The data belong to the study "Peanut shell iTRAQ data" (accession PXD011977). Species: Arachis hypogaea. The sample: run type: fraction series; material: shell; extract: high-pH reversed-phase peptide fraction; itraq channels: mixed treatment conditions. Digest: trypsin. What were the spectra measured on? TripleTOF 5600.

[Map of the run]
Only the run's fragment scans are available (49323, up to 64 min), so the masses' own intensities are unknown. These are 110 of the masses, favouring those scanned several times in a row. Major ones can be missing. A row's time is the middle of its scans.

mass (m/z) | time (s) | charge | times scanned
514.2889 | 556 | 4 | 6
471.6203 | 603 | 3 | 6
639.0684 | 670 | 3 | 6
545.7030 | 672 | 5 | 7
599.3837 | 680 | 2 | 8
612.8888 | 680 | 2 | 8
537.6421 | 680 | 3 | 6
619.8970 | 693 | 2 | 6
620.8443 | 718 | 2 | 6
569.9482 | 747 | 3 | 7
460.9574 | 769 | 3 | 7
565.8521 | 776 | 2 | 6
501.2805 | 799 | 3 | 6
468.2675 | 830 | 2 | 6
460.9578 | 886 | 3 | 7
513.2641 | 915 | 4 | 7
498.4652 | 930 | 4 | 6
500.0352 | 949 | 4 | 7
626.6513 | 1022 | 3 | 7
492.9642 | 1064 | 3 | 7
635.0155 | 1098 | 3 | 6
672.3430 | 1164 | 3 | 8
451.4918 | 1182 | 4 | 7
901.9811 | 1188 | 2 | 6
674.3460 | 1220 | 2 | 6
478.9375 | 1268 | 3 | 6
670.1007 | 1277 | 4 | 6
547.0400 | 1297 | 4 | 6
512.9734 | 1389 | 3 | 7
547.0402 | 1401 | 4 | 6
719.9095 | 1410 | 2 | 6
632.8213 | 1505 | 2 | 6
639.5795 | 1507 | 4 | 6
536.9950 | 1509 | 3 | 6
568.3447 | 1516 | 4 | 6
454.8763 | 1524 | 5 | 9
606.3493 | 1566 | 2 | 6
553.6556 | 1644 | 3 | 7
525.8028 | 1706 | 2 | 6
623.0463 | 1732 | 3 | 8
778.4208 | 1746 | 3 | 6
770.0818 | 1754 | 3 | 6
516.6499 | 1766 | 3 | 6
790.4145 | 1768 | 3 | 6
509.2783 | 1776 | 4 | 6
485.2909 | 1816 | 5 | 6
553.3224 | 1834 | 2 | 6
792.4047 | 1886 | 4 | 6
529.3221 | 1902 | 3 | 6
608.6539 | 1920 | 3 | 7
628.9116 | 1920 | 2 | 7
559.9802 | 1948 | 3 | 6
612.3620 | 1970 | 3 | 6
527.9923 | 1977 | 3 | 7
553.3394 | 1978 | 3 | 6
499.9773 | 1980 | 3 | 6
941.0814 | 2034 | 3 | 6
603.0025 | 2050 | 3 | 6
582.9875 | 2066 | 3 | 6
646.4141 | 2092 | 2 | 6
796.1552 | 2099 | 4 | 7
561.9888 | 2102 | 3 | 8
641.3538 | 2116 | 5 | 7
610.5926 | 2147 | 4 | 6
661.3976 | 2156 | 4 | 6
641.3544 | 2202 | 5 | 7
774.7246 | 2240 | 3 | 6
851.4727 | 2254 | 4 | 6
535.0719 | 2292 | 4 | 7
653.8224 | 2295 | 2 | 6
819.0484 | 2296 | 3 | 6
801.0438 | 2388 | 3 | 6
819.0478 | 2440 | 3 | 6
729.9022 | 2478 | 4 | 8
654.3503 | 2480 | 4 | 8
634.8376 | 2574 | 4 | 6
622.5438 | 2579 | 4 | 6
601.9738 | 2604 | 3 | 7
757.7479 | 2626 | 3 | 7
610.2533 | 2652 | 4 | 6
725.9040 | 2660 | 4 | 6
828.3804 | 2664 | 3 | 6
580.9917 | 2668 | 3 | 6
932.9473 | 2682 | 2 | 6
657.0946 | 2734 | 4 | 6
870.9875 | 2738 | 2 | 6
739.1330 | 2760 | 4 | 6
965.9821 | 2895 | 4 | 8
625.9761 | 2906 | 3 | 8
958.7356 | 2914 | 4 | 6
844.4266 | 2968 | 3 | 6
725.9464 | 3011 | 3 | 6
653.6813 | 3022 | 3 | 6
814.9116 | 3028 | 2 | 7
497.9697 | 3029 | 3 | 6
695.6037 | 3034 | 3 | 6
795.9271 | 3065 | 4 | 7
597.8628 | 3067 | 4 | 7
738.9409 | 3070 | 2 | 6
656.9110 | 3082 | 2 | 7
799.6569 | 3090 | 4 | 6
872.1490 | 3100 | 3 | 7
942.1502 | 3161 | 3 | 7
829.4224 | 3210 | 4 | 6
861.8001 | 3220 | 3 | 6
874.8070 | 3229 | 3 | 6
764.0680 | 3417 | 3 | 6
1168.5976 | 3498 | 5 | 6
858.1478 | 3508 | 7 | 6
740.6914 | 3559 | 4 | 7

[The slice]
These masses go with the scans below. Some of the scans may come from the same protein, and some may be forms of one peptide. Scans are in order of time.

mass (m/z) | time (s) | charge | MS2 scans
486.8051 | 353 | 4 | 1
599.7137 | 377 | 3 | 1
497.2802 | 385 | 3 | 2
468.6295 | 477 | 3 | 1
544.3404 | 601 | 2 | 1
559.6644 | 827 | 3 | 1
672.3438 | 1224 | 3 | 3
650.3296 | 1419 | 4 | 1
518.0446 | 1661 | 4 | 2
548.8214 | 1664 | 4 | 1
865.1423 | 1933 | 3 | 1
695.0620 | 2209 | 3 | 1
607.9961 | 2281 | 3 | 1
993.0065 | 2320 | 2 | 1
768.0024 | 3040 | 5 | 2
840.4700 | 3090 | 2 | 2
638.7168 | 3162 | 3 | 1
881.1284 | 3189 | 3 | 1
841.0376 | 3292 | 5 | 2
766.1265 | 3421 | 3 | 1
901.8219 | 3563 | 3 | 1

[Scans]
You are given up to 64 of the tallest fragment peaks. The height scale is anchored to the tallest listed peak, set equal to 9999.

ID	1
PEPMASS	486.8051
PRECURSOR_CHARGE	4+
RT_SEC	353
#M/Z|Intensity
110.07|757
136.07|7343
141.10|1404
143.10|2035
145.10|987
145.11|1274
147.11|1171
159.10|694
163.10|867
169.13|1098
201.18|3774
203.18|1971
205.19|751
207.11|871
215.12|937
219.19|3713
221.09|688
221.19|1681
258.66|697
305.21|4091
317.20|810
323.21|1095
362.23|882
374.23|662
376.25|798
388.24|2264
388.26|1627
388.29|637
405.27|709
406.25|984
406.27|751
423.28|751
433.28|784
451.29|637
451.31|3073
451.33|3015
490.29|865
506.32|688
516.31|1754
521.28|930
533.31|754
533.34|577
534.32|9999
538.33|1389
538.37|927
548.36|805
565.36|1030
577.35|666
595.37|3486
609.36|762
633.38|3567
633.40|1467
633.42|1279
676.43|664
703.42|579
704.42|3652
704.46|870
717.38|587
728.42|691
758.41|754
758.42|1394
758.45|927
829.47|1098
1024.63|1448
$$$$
Hits: unassigned

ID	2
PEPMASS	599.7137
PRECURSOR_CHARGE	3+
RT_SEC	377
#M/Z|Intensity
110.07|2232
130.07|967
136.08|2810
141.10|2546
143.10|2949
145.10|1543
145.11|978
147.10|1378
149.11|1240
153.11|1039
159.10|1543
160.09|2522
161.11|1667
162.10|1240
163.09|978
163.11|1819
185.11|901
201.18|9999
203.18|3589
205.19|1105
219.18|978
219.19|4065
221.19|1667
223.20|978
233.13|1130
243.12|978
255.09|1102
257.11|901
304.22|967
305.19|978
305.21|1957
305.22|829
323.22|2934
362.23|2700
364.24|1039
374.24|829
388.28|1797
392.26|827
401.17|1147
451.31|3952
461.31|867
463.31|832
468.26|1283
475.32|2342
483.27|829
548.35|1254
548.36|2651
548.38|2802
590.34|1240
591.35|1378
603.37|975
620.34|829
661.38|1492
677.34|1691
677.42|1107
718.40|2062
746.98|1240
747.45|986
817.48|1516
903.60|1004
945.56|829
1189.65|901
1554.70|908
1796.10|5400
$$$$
Hits:
  [iTRAQ8plex]-GIDAGVK[iTRAQ8plex]PK[iTRAQ8plex] - 90%
From: Carboxypeptidase (Ahy_B09g095411, A0A444XDS2)
Fragment ions:
451.31,y1 +K[iTRAQ8plex]
548.38,y2 +P
362.23,b1 +[iTRAQ8plex]-G
475.32,b2 +I
590.34,b3 +D
661.38,b4 +A
718.40,b5 +G
817.48,b6 +V

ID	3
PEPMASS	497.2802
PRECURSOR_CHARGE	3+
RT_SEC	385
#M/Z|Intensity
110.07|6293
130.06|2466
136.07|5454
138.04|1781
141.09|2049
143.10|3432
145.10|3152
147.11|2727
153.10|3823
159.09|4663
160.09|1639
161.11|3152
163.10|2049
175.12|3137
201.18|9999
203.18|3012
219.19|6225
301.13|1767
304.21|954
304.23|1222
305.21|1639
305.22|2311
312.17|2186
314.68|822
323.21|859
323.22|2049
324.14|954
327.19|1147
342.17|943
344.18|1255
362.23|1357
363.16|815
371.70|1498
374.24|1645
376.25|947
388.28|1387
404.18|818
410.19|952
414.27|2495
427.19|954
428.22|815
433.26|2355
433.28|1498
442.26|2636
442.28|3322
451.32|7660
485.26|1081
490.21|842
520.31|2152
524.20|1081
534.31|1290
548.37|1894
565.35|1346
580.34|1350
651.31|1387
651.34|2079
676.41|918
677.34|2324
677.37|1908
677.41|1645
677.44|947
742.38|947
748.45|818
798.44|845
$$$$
Hits:
  [iTRAQ8plex]-HWNAPEK[iTRAQ8plex] - 95%
From: Protein arginine N-methyltransferase (Ahy_B08g089626, A0A444XYC2)
Fragment ions:
451.32,y1 +K[iTRAQ8plex]
677.41,y3 +PE
748.45,y4 +A
442.28,b1 +[iTRAQ8plex]-H
314.68,b2++ +W
742.38,b3 +N
371.70,b3++
414.27,a1
110.07,imm. H
159.09,imm. W

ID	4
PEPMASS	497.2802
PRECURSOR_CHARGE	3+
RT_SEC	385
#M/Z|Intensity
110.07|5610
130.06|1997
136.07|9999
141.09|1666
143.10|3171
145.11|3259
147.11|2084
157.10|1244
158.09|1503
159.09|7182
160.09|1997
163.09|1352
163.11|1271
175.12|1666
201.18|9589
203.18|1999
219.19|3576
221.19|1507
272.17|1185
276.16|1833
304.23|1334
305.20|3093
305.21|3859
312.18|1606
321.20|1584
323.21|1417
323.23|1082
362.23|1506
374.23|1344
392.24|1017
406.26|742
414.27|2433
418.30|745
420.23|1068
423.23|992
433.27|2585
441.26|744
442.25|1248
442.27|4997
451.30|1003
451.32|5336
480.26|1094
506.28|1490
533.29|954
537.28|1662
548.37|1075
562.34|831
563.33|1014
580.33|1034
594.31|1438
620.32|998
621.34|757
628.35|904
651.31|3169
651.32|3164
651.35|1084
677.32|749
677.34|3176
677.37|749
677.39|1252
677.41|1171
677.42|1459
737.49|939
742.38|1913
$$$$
Same precursor as scan 3 and at about the same time. The peaks in common include scan 3's b1, b3, y1 and y3.
Hits:
  [iTRAQ8plex]-HWNAPEK[iTRAQ8plex] - 95%
From: Protein arginine N-methyltransferase (Ahy_B08g089626, A0A444XYC2)
Fragment ions:
451.32,y1 +K[iTRAQ8plex]
677.41,y3 +PE
442.27,b1 +[iTRAQ8plex]-H
628.35,b2 +W
742.38,b3 +N
562.34,y2-H2O
563.33,y2-NH3
423.23,y5-NH3++
414.27,a1
110.07,imm. H
159.09,imm. W
305.21,intact tag

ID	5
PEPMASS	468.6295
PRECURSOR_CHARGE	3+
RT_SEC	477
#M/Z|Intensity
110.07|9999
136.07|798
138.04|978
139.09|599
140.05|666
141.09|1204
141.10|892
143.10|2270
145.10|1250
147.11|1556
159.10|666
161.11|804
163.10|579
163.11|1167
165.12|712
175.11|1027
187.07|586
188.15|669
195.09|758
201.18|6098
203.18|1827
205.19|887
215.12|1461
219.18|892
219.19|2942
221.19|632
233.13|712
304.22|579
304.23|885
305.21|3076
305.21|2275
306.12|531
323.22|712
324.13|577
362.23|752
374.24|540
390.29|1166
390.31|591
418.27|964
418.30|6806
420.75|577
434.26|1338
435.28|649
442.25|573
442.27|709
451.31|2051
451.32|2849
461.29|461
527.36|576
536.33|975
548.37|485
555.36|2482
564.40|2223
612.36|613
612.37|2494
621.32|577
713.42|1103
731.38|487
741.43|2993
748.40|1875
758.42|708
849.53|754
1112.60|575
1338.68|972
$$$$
Hits:
  [iTRAQ8plex]-IHGEVLK[iTRAQ8plex] - 99%
From: Aldehyde dehydrogenase 1 (Ahy_B05g074906, A0A444Z013)
Fragment ions:
451.32,y1 +K[iTRAQ8plex]
564.40,y2 +L
849.53,y5 +GEV
418.30,b1 +[iTRAQ8plex]-I
555.36,b2 +H
612.37,b3 +G
741.43,b4 +E
420.75,b5++ +V
527.36,a2
713.42,a4
306.12,internal HGE-H2O
324.13,internal HGE
110.07,imm. H

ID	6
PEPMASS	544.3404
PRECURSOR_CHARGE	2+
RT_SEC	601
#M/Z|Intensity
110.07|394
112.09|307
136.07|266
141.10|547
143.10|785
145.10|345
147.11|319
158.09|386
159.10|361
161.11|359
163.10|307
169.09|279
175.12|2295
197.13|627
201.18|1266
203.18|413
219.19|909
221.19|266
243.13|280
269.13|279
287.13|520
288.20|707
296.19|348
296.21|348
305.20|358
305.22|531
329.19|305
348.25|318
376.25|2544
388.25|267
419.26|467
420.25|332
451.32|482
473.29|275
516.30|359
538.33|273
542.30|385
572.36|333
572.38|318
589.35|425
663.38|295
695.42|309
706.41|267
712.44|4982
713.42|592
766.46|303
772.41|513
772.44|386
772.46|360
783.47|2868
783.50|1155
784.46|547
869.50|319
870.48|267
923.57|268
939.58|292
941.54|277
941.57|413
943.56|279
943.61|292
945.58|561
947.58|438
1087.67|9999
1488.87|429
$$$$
Hits:
  [iTRAQ8plex]-APVVLER - 90%
From: acetylornithine transaminase (Ahy_B09g095321, A0A444XDG6)
Fragment ions:
175.12,y1 +R
516.30,y4 +VLE
712.44,y6 +PV
376.25,b1 +[iTRAQ8plex]-A
473.29,b2 +P
572.38,b3 +V
158.09,y1-NH3
287.13,y2-NH3
348.25,a1
1087.67,prec
112.09,imm. R-NH3

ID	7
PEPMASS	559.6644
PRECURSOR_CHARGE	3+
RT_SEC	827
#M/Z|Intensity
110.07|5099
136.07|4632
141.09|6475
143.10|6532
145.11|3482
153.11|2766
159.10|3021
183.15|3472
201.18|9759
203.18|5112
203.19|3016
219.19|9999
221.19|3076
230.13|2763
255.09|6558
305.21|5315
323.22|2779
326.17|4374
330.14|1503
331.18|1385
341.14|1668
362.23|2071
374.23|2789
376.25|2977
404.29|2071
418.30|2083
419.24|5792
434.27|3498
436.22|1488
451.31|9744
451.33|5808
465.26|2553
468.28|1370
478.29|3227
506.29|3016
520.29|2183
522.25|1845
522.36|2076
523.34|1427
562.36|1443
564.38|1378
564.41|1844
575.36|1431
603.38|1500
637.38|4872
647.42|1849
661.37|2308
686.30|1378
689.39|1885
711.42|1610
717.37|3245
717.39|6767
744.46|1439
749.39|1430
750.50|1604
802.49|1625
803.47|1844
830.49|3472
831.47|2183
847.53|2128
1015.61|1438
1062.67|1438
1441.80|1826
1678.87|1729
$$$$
Hits:
  [iTRAQ8plex]-NSPGGLPLDAK[iTRAQ8plex] - 85%
From: a variant or close relative of Fibronectin type III-like domain-containing protein (Ahy_B03g062198, A0A444ZTH0)
Fragment ions:
451.31,y1 +K[iTRAQ8plex]
522.36,y2 +A
637.38,y3 +D
847.53,y5 +PL
506.29,b2 +[iTRAQ8plex]-NS
717.39,b5 +PGG
830.49,y5-NH3
478.29,a2
575.36,a3
689.39,a5
305.21,intact tag

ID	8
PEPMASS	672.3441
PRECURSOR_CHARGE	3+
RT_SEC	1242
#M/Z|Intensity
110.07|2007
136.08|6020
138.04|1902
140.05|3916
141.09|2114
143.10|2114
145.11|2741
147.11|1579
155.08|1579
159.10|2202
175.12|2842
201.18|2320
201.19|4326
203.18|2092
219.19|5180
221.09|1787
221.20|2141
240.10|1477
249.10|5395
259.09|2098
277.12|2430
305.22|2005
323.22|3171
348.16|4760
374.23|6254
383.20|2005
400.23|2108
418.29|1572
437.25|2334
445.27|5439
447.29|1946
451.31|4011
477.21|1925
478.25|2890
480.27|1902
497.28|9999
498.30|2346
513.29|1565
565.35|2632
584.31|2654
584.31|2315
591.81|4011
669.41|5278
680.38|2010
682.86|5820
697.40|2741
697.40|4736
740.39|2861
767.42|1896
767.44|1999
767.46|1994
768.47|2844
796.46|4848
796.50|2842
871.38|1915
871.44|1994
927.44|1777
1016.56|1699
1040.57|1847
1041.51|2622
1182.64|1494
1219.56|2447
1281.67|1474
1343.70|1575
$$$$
Hits: no peptide assigned

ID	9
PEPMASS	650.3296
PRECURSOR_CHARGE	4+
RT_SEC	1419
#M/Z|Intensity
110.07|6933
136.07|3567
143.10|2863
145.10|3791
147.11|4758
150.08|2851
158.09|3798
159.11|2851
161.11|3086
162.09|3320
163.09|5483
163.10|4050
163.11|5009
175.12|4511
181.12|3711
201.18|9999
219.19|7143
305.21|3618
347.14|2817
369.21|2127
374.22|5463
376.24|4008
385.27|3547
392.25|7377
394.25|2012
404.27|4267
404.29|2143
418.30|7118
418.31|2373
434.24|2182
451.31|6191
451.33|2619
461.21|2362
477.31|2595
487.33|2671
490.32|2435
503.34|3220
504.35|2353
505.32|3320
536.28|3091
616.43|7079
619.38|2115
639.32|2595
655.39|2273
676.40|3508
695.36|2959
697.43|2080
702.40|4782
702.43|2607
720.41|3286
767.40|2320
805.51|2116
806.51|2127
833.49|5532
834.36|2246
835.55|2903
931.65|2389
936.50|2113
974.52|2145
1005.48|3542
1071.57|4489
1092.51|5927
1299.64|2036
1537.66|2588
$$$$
Hits:
  [iTRAQ8plex]-SLGGTLVESTEQSTHQETFSR - 99%
From: AT3G52170-like helix-turn-helix domain-containing protein (Ahy_B09g098607, A0A444XRQ1)
Fragment ions:
175.12,y1 +R
639.32,y5
1005.48,y8 +THQ
1092.51,y9 +S
1537.66,y13
392.25,b1 +[iTRAQ8plex]-S
505.32,b2 +L
619.38,b4 +GG
720.41,b5 +T
833.49,b6 +L
158.09,y1-NH3
487.33,b2-H2O
702.40,b5-H2O
805.51,a6
1299.64,prec++
110.07,imm. H
305.21,intact tag

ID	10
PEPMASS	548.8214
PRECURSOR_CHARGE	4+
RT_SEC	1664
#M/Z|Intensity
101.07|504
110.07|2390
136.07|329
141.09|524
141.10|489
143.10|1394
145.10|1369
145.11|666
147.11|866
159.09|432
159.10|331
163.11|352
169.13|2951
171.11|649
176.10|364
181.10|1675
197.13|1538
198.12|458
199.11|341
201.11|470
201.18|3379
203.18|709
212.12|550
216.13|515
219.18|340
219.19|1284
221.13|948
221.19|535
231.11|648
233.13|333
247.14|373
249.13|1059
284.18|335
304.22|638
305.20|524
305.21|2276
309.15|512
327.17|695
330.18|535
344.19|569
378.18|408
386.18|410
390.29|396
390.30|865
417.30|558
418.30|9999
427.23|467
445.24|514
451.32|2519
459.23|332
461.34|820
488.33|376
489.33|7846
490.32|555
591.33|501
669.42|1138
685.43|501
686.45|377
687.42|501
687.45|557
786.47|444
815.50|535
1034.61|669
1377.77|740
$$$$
Hits:
  [iTRAQ8plex]-LAPTQPVFTFTHPK[iTRAQ8plex] - 99%
From: Protein arginine N-methyltransferase (Ahy_B08g089626, A0A444XYC2)
Fragment ions:
451.32,y1 +K[iTRAQ8plex]
685.43,y3 +HP
786.47,y4 +T
1034.61,y6 +TF
591.33,y7++ +F
1377.77,y9 +PV
418.30,b1 +[iTRAQ8plex]-L
489.33,b2 +A
687.42,b4 +PT
815.50,b5 +Q
669.42,b4-H2O
390.30,a1
461.34,a2
169.13,internal PV-CO
171.11,internal PT-CO
181.10,internal PT-H2O
197.13,internal PV
199.11,internal PT
221.13,internal FT-CO
247.14,internal VF
249.13,internal FT
309.15,internal PTQ-H2O
327.17,internal PTQ
344.19,internal PVF
386.18,internal FTH
445.24,internal PVFT
101.07,imm. Q
110.07,imm. H
305.21,intact tag

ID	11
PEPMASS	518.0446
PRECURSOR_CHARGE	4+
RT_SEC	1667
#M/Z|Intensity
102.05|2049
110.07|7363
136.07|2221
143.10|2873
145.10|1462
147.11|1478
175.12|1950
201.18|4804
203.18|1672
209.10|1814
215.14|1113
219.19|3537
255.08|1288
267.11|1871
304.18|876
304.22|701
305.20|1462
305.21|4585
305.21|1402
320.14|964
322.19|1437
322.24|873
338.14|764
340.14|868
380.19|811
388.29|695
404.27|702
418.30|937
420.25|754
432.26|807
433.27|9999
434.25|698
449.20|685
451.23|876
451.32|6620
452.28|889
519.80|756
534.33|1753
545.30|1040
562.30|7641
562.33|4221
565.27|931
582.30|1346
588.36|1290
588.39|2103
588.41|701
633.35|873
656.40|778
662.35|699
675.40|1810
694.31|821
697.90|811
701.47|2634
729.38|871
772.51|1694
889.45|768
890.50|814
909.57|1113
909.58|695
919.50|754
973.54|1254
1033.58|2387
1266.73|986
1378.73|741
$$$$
Hits:
  [iTRAQ8plex]-QELENLEHALHK[iTRAQ8plex] - 99%
From: Prephenate/arogenate dehydrogenase domain-containing protein (Ahy_A07g031790, A0A445C535)
Fragment ions:
451.32,y1 +K[iTRAQ8plex]
701.47,y3 +LH
772.51,y4 +A
909.57,y5 +H
519.80,y6++ +E
697.90,y9++ +ENL
433.27,b1 +[iTRAQ8plex]-Q
562.30,b2 +E
675.40,b3 +L
545.30,b2-NH3
534.33,a2
320.14,internal EHA-H2O
322.19,internal HAL
338.14,internal EHA
380.19,internal LEH
451.23,internal LEHA
102.05,imm. E
110.07,imm. H
305.21,intact tag

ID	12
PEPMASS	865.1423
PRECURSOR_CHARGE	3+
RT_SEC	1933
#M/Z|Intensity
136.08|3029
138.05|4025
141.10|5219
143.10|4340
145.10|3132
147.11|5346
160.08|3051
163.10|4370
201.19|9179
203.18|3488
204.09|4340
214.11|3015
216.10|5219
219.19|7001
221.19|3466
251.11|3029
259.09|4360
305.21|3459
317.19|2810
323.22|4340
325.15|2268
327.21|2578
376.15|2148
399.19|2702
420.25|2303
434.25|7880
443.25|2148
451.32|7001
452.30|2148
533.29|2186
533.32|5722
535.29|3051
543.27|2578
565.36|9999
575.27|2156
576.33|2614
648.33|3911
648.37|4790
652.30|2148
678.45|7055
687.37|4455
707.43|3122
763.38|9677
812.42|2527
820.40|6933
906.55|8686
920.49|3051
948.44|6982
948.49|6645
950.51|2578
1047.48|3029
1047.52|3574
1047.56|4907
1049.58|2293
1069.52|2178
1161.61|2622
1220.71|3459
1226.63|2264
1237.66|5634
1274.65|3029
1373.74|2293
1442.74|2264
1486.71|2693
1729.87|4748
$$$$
Hits:
  [iTRAQ8plex]-EVDN[Deamidated]GQVINVSQVDIINK[iTRAQ8plex] - 98%
From: AT3G52170-like helix-turn-helix domain-containing protein (Ahy_B09g098607, A0A444XRQ1)
Fragment ions:
451.32,y1 +K[iTRAQ8plex]
565.36,y2 +N
678.45,y3 +I
906.55,y5 +DI
1220.71,y8 +SQV
434.25,b1 +[iTRAQ8plex]-E
533.32,b2 +V
763.38,b4 +DN[Deamidated]
820.40,b5 +G
1047.52,b7 +QV
1274.65,b9 +IN
1373.74,b10 +V
1442.74,b11-H2O
305.21,intact tag

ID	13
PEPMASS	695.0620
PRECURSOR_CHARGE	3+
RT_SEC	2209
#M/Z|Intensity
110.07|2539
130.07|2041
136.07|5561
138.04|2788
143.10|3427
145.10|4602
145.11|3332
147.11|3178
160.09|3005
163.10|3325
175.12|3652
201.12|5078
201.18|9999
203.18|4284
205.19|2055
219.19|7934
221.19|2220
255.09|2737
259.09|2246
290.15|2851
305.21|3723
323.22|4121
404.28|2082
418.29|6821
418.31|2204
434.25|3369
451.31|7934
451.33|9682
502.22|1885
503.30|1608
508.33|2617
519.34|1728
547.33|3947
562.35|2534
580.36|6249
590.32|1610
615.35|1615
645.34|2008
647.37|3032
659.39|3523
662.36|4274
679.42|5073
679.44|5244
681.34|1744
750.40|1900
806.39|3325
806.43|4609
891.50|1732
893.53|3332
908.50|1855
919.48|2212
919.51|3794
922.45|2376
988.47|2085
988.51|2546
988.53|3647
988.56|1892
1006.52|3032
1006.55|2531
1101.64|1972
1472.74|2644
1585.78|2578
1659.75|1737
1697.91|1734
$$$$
Hits:
  [iTRAQ8plex]-LEN[Deamidated]SGISLADVVEK[iTRAQ8plex] - 99%
From: Glutaredoxin (Q1PCR8)
Fragment ions:
451.33,y1 +K[iTRAQ8plex]
580.36,y2 +E
679.42,y3 +V
893.53,y5 +DV
418.29,b1 +[iTRAQ8plex]-L
547.33,b2 +E
662.36,b3 +N[Deamidated]
806.43,b5 +SG
919.51,b6 +I
1006.52,b7 +S
562.35,y2-H2O
659.39,y10-NH3++
645.34,b3-NH3
988.53,b7-H2O
519.34,a2
891.50,a6
305.21,intact tag

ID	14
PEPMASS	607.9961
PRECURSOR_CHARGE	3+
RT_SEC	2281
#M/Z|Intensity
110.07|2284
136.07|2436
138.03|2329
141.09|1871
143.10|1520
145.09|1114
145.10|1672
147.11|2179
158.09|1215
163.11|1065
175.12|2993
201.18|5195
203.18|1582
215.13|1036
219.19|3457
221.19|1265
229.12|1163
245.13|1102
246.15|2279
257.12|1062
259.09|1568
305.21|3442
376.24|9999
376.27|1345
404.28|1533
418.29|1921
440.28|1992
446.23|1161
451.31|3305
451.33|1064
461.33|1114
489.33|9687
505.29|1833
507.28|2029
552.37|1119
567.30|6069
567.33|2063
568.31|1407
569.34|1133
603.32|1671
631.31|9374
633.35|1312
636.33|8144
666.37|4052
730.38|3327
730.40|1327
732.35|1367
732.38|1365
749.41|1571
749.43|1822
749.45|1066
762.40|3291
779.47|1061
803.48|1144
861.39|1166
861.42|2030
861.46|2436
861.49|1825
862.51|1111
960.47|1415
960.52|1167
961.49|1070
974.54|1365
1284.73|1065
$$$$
Hits:
  [iTRAQ8plex]-AMEILVEESNVQR - 99%
From: Serine/threonine-protein phosphatase (Ahy_B07g088732, A0A444YF90)
Fragment ions:
175.12,y1 +R
603.32,y5
732.35,y6 +E
861.42,y7 +E
960.47,y8 +V
376.24,b1 +[iTRAQ8plex]-A
507.28,b2 +M
636.33,b3 +E
749.41,b4 +I
862.51,b5 +L
158.09,y1-NH3
305.21,intact tag

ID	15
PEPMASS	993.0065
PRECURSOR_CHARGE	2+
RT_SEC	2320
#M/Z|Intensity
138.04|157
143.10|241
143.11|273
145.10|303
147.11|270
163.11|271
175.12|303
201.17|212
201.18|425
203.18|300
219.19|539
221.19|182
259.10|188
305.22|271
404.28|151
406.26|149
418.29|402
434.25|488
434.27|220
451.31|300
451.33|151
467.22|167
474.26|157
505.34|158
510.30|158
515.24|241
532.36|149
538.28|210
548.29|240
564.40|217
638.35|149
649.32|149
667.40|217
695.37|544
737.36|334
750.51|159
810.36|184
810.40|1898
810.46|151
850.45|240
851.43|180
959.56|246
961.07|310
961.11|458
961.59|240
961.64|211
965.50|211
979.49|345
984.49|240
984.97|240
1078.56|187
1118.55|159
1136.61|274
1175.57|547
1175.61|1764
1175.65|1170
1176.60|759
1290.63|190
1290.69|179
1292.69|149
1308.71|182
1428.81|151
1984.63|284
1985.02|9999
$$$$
Hits:
  [iTRAQ8plex]-ENFDPVEIAQAYER - 99%
From: indole-3-glycerol-phosphate synthase (Ahy_B02g061400, A0A445AKZ4)
Fragment ions:
175.12,y1 +R
467.22,y3 +YE
737.36,y6 +AQA
850.45,y7 +I
979.49,y8 +E
1078.56,y9 +V
1175.61,y10 +P
1290.63,y11 +D
548.29,b2 +[iTRAQ8plex]-EN
695.37,b3 +F
810.40,b4 +D
1118.55,b7-NH3
406.26,a1
984.49,prec-NH3++
510.30,internal PVEIA
638.35,internal PVEIAQ

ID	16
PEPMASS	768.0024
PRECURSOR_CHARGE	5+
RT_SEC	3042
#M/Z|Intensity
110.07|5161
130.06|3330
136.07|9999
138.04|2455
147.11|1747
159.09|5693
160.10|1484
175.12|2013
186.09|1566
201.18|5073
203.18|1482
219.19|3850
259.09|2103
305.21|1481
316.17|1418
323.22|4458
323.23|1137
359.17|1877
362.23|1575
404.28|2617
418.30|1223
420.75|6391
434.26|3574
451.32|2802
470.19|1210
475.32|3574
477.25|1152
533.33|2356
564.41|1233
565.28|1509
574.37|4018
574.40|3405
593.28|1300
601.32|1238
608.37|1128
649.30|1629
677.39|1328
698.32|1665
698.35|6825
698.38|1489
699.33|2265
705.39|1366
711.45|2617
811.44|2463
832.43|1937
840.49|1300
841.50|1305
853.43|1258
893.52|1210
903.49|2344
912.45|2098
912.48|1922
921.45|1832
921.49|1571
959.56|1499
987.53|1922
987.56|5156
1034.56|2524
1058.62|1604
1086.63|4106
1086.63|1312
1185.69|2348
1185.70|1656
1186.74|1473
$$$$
Hits: unidentified

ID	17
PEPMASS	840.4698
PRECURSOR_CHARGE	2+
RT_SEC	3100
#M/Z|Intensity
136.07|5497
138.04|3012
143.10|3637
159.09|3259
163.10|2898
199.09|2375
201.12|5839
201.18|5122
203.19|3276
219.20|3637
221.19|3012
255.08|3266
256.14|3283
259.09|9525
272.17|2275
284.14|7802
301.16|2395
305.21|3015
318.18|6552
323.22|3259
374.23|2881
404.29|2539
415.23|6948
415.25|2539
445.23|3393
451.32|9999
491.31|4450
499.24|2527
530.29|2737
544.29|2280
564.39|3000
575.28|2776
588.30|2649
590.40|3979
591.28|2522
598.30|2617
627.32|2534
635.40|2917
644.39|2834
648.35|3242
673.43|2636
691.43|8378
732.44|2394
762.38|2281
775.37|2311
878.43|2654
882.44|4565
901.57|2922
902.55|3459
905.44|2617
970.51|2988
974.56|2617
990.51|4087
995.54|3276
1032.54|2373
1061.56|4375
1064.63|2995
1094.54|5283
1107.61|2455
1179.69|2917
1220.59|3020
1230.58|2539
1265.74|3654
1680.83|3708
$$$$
Hits:
  [iTRAQ8plex]-SVVTPIYNSPWL - 99%
From: Aldehyde dehydrogenase 1 (Ahy_B05g074906, A0A444Z013)
Fragment ions:
318.18,y2 +WL
415.23,y3 +P
491.31,b2 +[iTRAQ8plex]-SV
691.43,b4 +VT
901.57,b6 +PI
1064.63,b7 +Y
598.30,y5-H2O
673.43,b4-H2O

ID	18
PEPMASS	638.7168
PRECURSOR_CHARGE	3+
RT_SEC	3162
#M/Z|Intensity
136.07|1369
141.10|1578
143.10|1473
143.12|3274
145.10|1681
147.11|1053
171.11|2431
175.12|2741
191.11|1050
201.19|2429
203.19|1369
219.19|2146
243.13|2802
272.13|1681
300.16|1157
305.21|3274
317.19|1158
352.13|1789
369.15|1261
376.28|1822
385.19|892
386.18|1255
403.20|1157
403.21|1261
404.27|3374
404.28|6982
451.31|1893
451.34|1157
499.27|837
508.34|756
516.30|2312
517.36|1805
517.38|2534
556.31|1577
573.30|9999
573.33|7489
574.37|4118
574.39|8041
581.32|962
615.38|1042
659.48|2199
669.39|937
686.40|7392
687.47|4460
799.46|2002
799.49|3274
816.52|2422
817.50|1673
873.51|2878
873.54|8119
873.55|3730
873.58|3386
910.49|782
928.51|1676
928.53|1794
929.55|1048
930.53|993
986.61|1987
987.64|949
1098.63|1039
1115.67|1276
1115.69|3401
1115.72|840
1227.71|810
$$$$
Hits:
  [iTRAQ8plex]-VLGIEGIELIGINNR - 99%
From: indole-3-glycerol-phosphate synthase (Ahy_B02g061400, A0A445AKZ4)
Fragment ions:
175.12,y1 +R
403.21,y3 +NN
573.30,y5 +GI
686.40,y6 +I
799.49,y7 +L
928.51,y8 +E
1098.63,y10 +GI
404.28,b1 +[iTRAQ8plex]-V
517.36,b2 +L
574.39,b3 +G
687.47,b4 +I
816.52,b5 +E
873.54,b6 +G
986.61,b7 +I
1115.67,b8 +E
272.13,y2-NH3
386.18,y3-NH3
499.27,y4-NH3
910.49,y8-H2O
376.28,a1
143.12,internal LG-CO
171.11,internal LG
243.13,internal IE
300.16,internal GIE

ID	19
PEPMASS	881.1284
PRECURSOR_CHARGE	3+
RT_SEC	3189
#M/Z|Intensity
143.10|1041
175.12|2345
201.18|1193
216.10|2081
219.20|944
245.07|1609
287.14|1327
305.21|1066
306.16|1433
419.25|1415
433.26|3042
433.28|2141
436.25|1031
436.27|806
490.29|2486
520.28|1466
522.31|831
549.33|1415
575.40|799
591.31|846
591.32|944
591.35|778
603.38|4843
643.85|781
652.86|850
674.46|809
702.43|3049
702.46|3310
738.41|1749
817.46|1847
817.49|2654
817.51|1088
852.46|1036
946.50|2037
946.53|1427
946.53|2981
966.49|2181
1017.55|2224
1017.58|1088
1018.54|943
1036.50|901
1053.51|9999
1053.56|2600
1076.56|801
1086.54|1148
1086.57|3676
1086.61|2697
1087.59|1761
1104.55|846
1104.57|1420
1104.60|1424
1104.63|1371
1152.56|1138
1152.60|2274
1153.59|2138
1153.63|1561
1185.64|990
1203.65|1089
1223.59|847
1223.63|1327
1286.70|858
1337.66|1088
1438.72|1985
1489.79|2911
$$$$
Hits:
  [iTRAQ8plex]-QGLVDEASVTNAVSNNFATLMR - 99%
From: Fibronectin type III-like domain-containing protein (Ahy_B03g062198, A0A444ZTH0)
Fragment ions:
175.12,y1 +R
306.16,y2 +M
419.25,y3 +L
520.28,y4 +T
591.32,y5 +A
738.41,y6 +F
966.49,y8 +NN
1053.51,y9 +S
1152.56,y10 +V
1223.63,y11 +A
1337.66,y12 +N
1438.72,y13 +T
433.28,b1 +[iTRAQ8plex]-Q
490.29,b2 +G
603.38,b3 +L
702.46,b4 +V
817.49,b5 +D
946.53,b6 +E
1017.55,b7 +A
1104.57,b8 +S
1203.65,b9 +V
1489.79,b12 +TNA
1036.50,y9-NH3
1086.57,b8-H2O
1185.64,b9-H2O
1286.70,b10-H2O
674.46,a4
287.14,internal TNA

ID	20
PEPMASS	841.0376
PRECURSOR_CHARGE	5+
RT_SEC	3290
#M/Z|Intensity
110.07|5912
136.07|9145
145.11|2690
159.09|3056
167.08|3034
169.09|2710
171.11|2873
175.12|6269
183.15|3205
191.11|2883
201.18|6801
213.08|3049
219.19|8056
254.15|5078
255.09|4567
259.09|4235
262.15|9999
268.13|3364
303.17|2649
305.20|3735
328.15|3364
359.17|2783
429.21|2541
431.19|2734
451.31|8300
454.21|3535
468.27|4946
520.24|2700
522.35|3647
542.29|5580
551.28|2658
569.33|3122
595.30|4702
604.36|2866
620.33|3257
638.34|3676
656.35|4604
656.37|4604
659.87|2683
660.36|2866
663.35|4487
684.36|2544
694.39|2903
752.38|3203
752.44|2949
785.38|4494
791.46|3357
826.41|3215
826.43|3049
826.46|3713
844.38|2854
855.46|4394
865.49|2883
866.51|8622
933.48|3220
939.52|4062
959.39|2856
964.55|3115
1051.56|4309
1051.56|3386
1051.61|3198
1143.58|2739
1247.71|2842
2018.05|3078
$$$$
Hits:
  [iTRAQ8plex]-YTSPLQGLTALVPTSYAPGC[Carbamidomethyl]PDVQC[Carbamidomethyl]ANAVLDDAK[iTRAQ8plex] - 90%
From: Fibronectin type III-like domain-containing protein (Ahy_B03g062198, A0A444ZTH0)
Fragment ions:
451.31,y1 +K[iTRAQ8plex]
522.35,y2 +A
865.49,y5 +LDD
964.55,y6 +V
468.27,b1 +[iTRAQ8plex]-Y
569.33,b2 +T
656.35,b3 +S
1051.56,b7
638.34,b3-H2O
1247.71,b9-H2O
520.24,internal PTSYA
136.07,imm. Y

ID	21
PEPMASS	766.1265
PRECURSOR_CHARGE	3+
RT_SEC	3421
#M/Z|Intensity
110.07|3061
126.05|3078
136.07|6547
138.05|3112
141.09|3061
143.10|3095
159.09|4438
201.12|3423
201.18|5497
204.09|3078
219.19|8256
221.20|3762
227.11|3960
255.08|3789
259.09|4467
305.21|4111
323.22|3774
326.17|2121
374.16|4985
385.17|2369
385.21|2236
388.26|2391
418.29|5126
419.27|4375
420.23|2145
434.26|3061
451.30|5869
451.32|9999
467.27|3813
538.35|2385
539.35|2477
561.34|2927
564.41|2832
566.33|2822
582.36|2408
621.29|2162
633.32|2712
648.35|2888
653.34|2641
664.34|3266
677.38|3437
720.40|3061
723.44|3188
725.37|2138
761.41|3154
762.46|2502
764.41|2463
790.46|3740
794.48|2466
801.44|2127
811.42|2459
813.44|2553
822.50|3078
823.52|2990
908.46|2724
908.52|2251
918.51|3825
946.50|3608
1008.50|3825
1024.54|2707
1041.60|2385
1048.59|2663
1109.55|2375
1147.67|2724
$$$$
Hits:
  [iTRAQ8plex]-SALFVPEVPFEVLIK[iTRAQ8plex] - 90%
From: Dynamin-related protein 3A (Ahy_A03g011818, A0A445DRT5)
Fragment ions:
451.32,y1 +K[iTRAQ8plex]
564.41,y2 +I
723.44,b4
822.50,b5 +V
1048.59,b7 +PE
1147.67,b8 +V

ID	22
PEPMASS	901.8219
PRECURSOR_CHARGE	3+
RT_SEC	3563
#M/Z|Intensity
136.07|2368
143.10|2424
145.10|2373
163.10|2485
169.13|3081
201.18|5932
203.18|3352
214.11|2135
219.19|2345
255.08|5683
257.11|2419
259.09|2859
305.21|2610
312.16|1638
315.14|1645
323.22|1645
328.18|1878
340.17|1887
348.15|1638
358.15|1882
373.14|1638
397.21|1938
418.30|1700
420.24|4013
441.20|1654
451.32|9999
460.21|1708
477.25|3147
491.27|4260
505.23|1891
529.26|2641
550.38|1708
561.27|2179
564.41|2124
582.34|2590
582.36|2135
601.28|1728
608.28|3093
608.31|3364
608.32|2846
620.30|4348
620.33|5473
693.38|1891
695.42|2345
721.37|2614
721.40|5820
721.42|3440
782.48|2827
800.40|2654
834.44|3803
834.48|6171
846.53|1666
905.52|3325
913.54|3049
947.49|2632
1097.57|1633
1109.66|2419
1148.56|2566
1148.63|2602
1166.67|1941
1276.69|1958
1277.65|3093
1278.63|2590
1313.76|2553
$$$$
Hits:
  [iTRAQ8plex]-GDMLIAQDEIFGPVMSLMK[iTRAQ8plex] - 99%
From: Aldehyde dehydrogenase 1 (Ahy_B05g074906, A0A444Z013)
Fragment ions:
451.32,y1 +K[iTRAQ8plex]
582.36,y2 +M
782.48,y4 +SL
913.54,y5 +M
1109.66,y7 +PV
1166.67,y8 +G
1313.76,y9 +F
477.25,b2 +[iTRAQ8plex]-GD
608.31,b3 +M
721.37,b4 +L
834.48,b5 +I
905.52,b6 +A
1277.65,b9 +QDE
1148.63,y8-H2O

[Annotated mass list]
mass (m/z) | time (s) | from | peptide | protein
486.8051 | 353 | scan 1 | unknown | -
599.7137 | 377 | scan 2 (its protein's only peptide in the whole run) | [iTRAQ8plex]-GIDAGVK[iTRAQ8plex]PK[iTRAQ8plex] | Carboxypeptidase (A0A444XDS2) (rests on one peptide)
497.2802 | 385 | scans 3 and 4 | [iTRAQ8plex]-HWNAPEK[iTRAQ8plex] | Protein arginine N-methyltransferase (A0A444XYC2)
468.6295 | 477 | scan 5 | [iTRAQ8plex]-IHGEVLK[iTRAQ8plex] | Aldehyde dehydrogenase 1 (A0A444Z013)
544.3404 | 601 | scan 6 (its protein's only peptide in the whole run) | [iTRAQ8plex]-APVVLER | acetylornithine transaminase (A0A444XDG6) (rests on one peptide)
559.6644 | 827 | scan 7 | [iTRAQ8plex]-NSPGGLPLDAK[iTRAQ8plex] | a variant or close relative of Fibronectin type III-like domain-containing protein (A0A444ZTH0)
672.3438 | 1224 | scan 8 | unknown | -
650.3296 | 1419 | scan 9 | [iTRAQ8plex]-SLGGTLVESTEQSTHQETFSR | AT3G52170-like helix-turn-helix domain-containing protein (A0A444XRQ1)
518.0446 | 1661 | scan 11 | [iTRAQ8plex]-QELENLEHALHK[iTRAQ8plex] | Prephenate/arogenate dehydrogenase domain-containing protein (A0A445C535)
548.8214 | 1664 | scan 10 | [iTRAQ8plex]-LAPTQPVFTFTHPK[iTRAQ8plex] | Protein arginine N-methyltransferase (A0A444XYC2)
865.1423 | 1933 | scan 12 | [iTRAQ8plex]-EVDN[Deamidated]GQVINVSQVDIINK[iTRAQ8plex] | AT3G52170-like helix-turn-helix domain-containing protein (A0A444XRQ1)
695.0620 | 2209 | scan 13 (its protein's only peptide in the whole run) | [iTRAQ8plex]-LEN[Deamidated]SGISLADVVEK[iTRAQ8plex] | Glutaredoxin (Q1PCR8) (rests on one peptide)
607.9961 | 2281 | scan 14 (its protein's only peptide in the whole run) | [iTRAQ8plex]-AMEILVEESNVQR | Serine/threonine-protein phosphatase (A0A444YF90) (rests on one peptide)
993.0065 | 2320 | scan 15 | [iTRAQ8plex]-ENFDPVEIAQAYER | indole-3-glycerol-phosphate synthase (A0A445AKZ4)
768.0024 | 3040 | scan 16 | unknown | -
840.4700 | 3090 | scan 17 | [iTRAQ8plex]-SVVTPIYNSPWL | Aldehyde dehydrogenase 1 (A0A444Z013)
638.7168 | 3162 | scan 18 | [iTRAQ8plex]-VLGIEGIELIGINNR | indole-3-glycerol-phosphate synthase (A0A445AKZ4)
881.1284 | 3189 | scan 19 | [iTRAQ8plex]-QGLVDEASVTNAVSNNFATLMR | Fibronectin type III-like domain-containing protein (A0A444ZTH0)
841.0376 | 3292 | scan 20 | [iTRAQ8plex]-YTSPLQGLTALVPTSYAPGC[Carbamidomethyl]PDVQC[Carbamidomethyl]ANAVLDDAK[iTRAQ8plex] | Fibronectin type III-like domain-containing protein (A0A444ZTH0)
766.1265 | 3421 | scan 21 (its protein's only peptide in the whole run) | [iTRAQ8plex]-SALFVPEVPFEVLIK[iTRAQ8plex] | Dynamin-related protein 3A (A0A445DRT5) (rests on one peptide)
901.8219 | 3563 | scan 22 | [iTRAQ8plex]-GDMLIAQDEIFGPVMSLMK[iTRAQ8plex] | Aldehyde dehydrogenase 1 (A0A444Z013)

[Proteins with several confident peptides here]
- Scans 3, 4 and 10: 2 peptides of Protein arginine N-methyltransferase (Ahy_B08g089626, A0A444XYC2). These scans cover residues 433-439 and 518-531 of its 646 residues.
- Scans 5, 17 and 22: 3 peptides of Aldehyde dehydrogenase 1 (Ahy_B05g074906, A0A444Z013). These scans cover residues 137-143, 389-407 and 488-499 of its 499 residues.
- Scans 7, 19 and 20: 3 peptides of Fibronectin type III-like domain-containing protein (Ahy_B03g062198, A0A444ZTH0) or of its close relatives.
- Scans 9 and 12: 2 peptides of AT3G52170-like helix-turn-helix domain-containing protein (Ahy_B09g098607, A0A444XRQ1). These scans cover residues 153-170 and 348-368 of its 491 residues.
- Scans 15 and 18: 2 peptides of indole-3-glycerol-phosphate synthase (Ahy_B02g061400, A0A445AKZ4). These scans cover residues 188-201 and 297-311 of its 392 residues.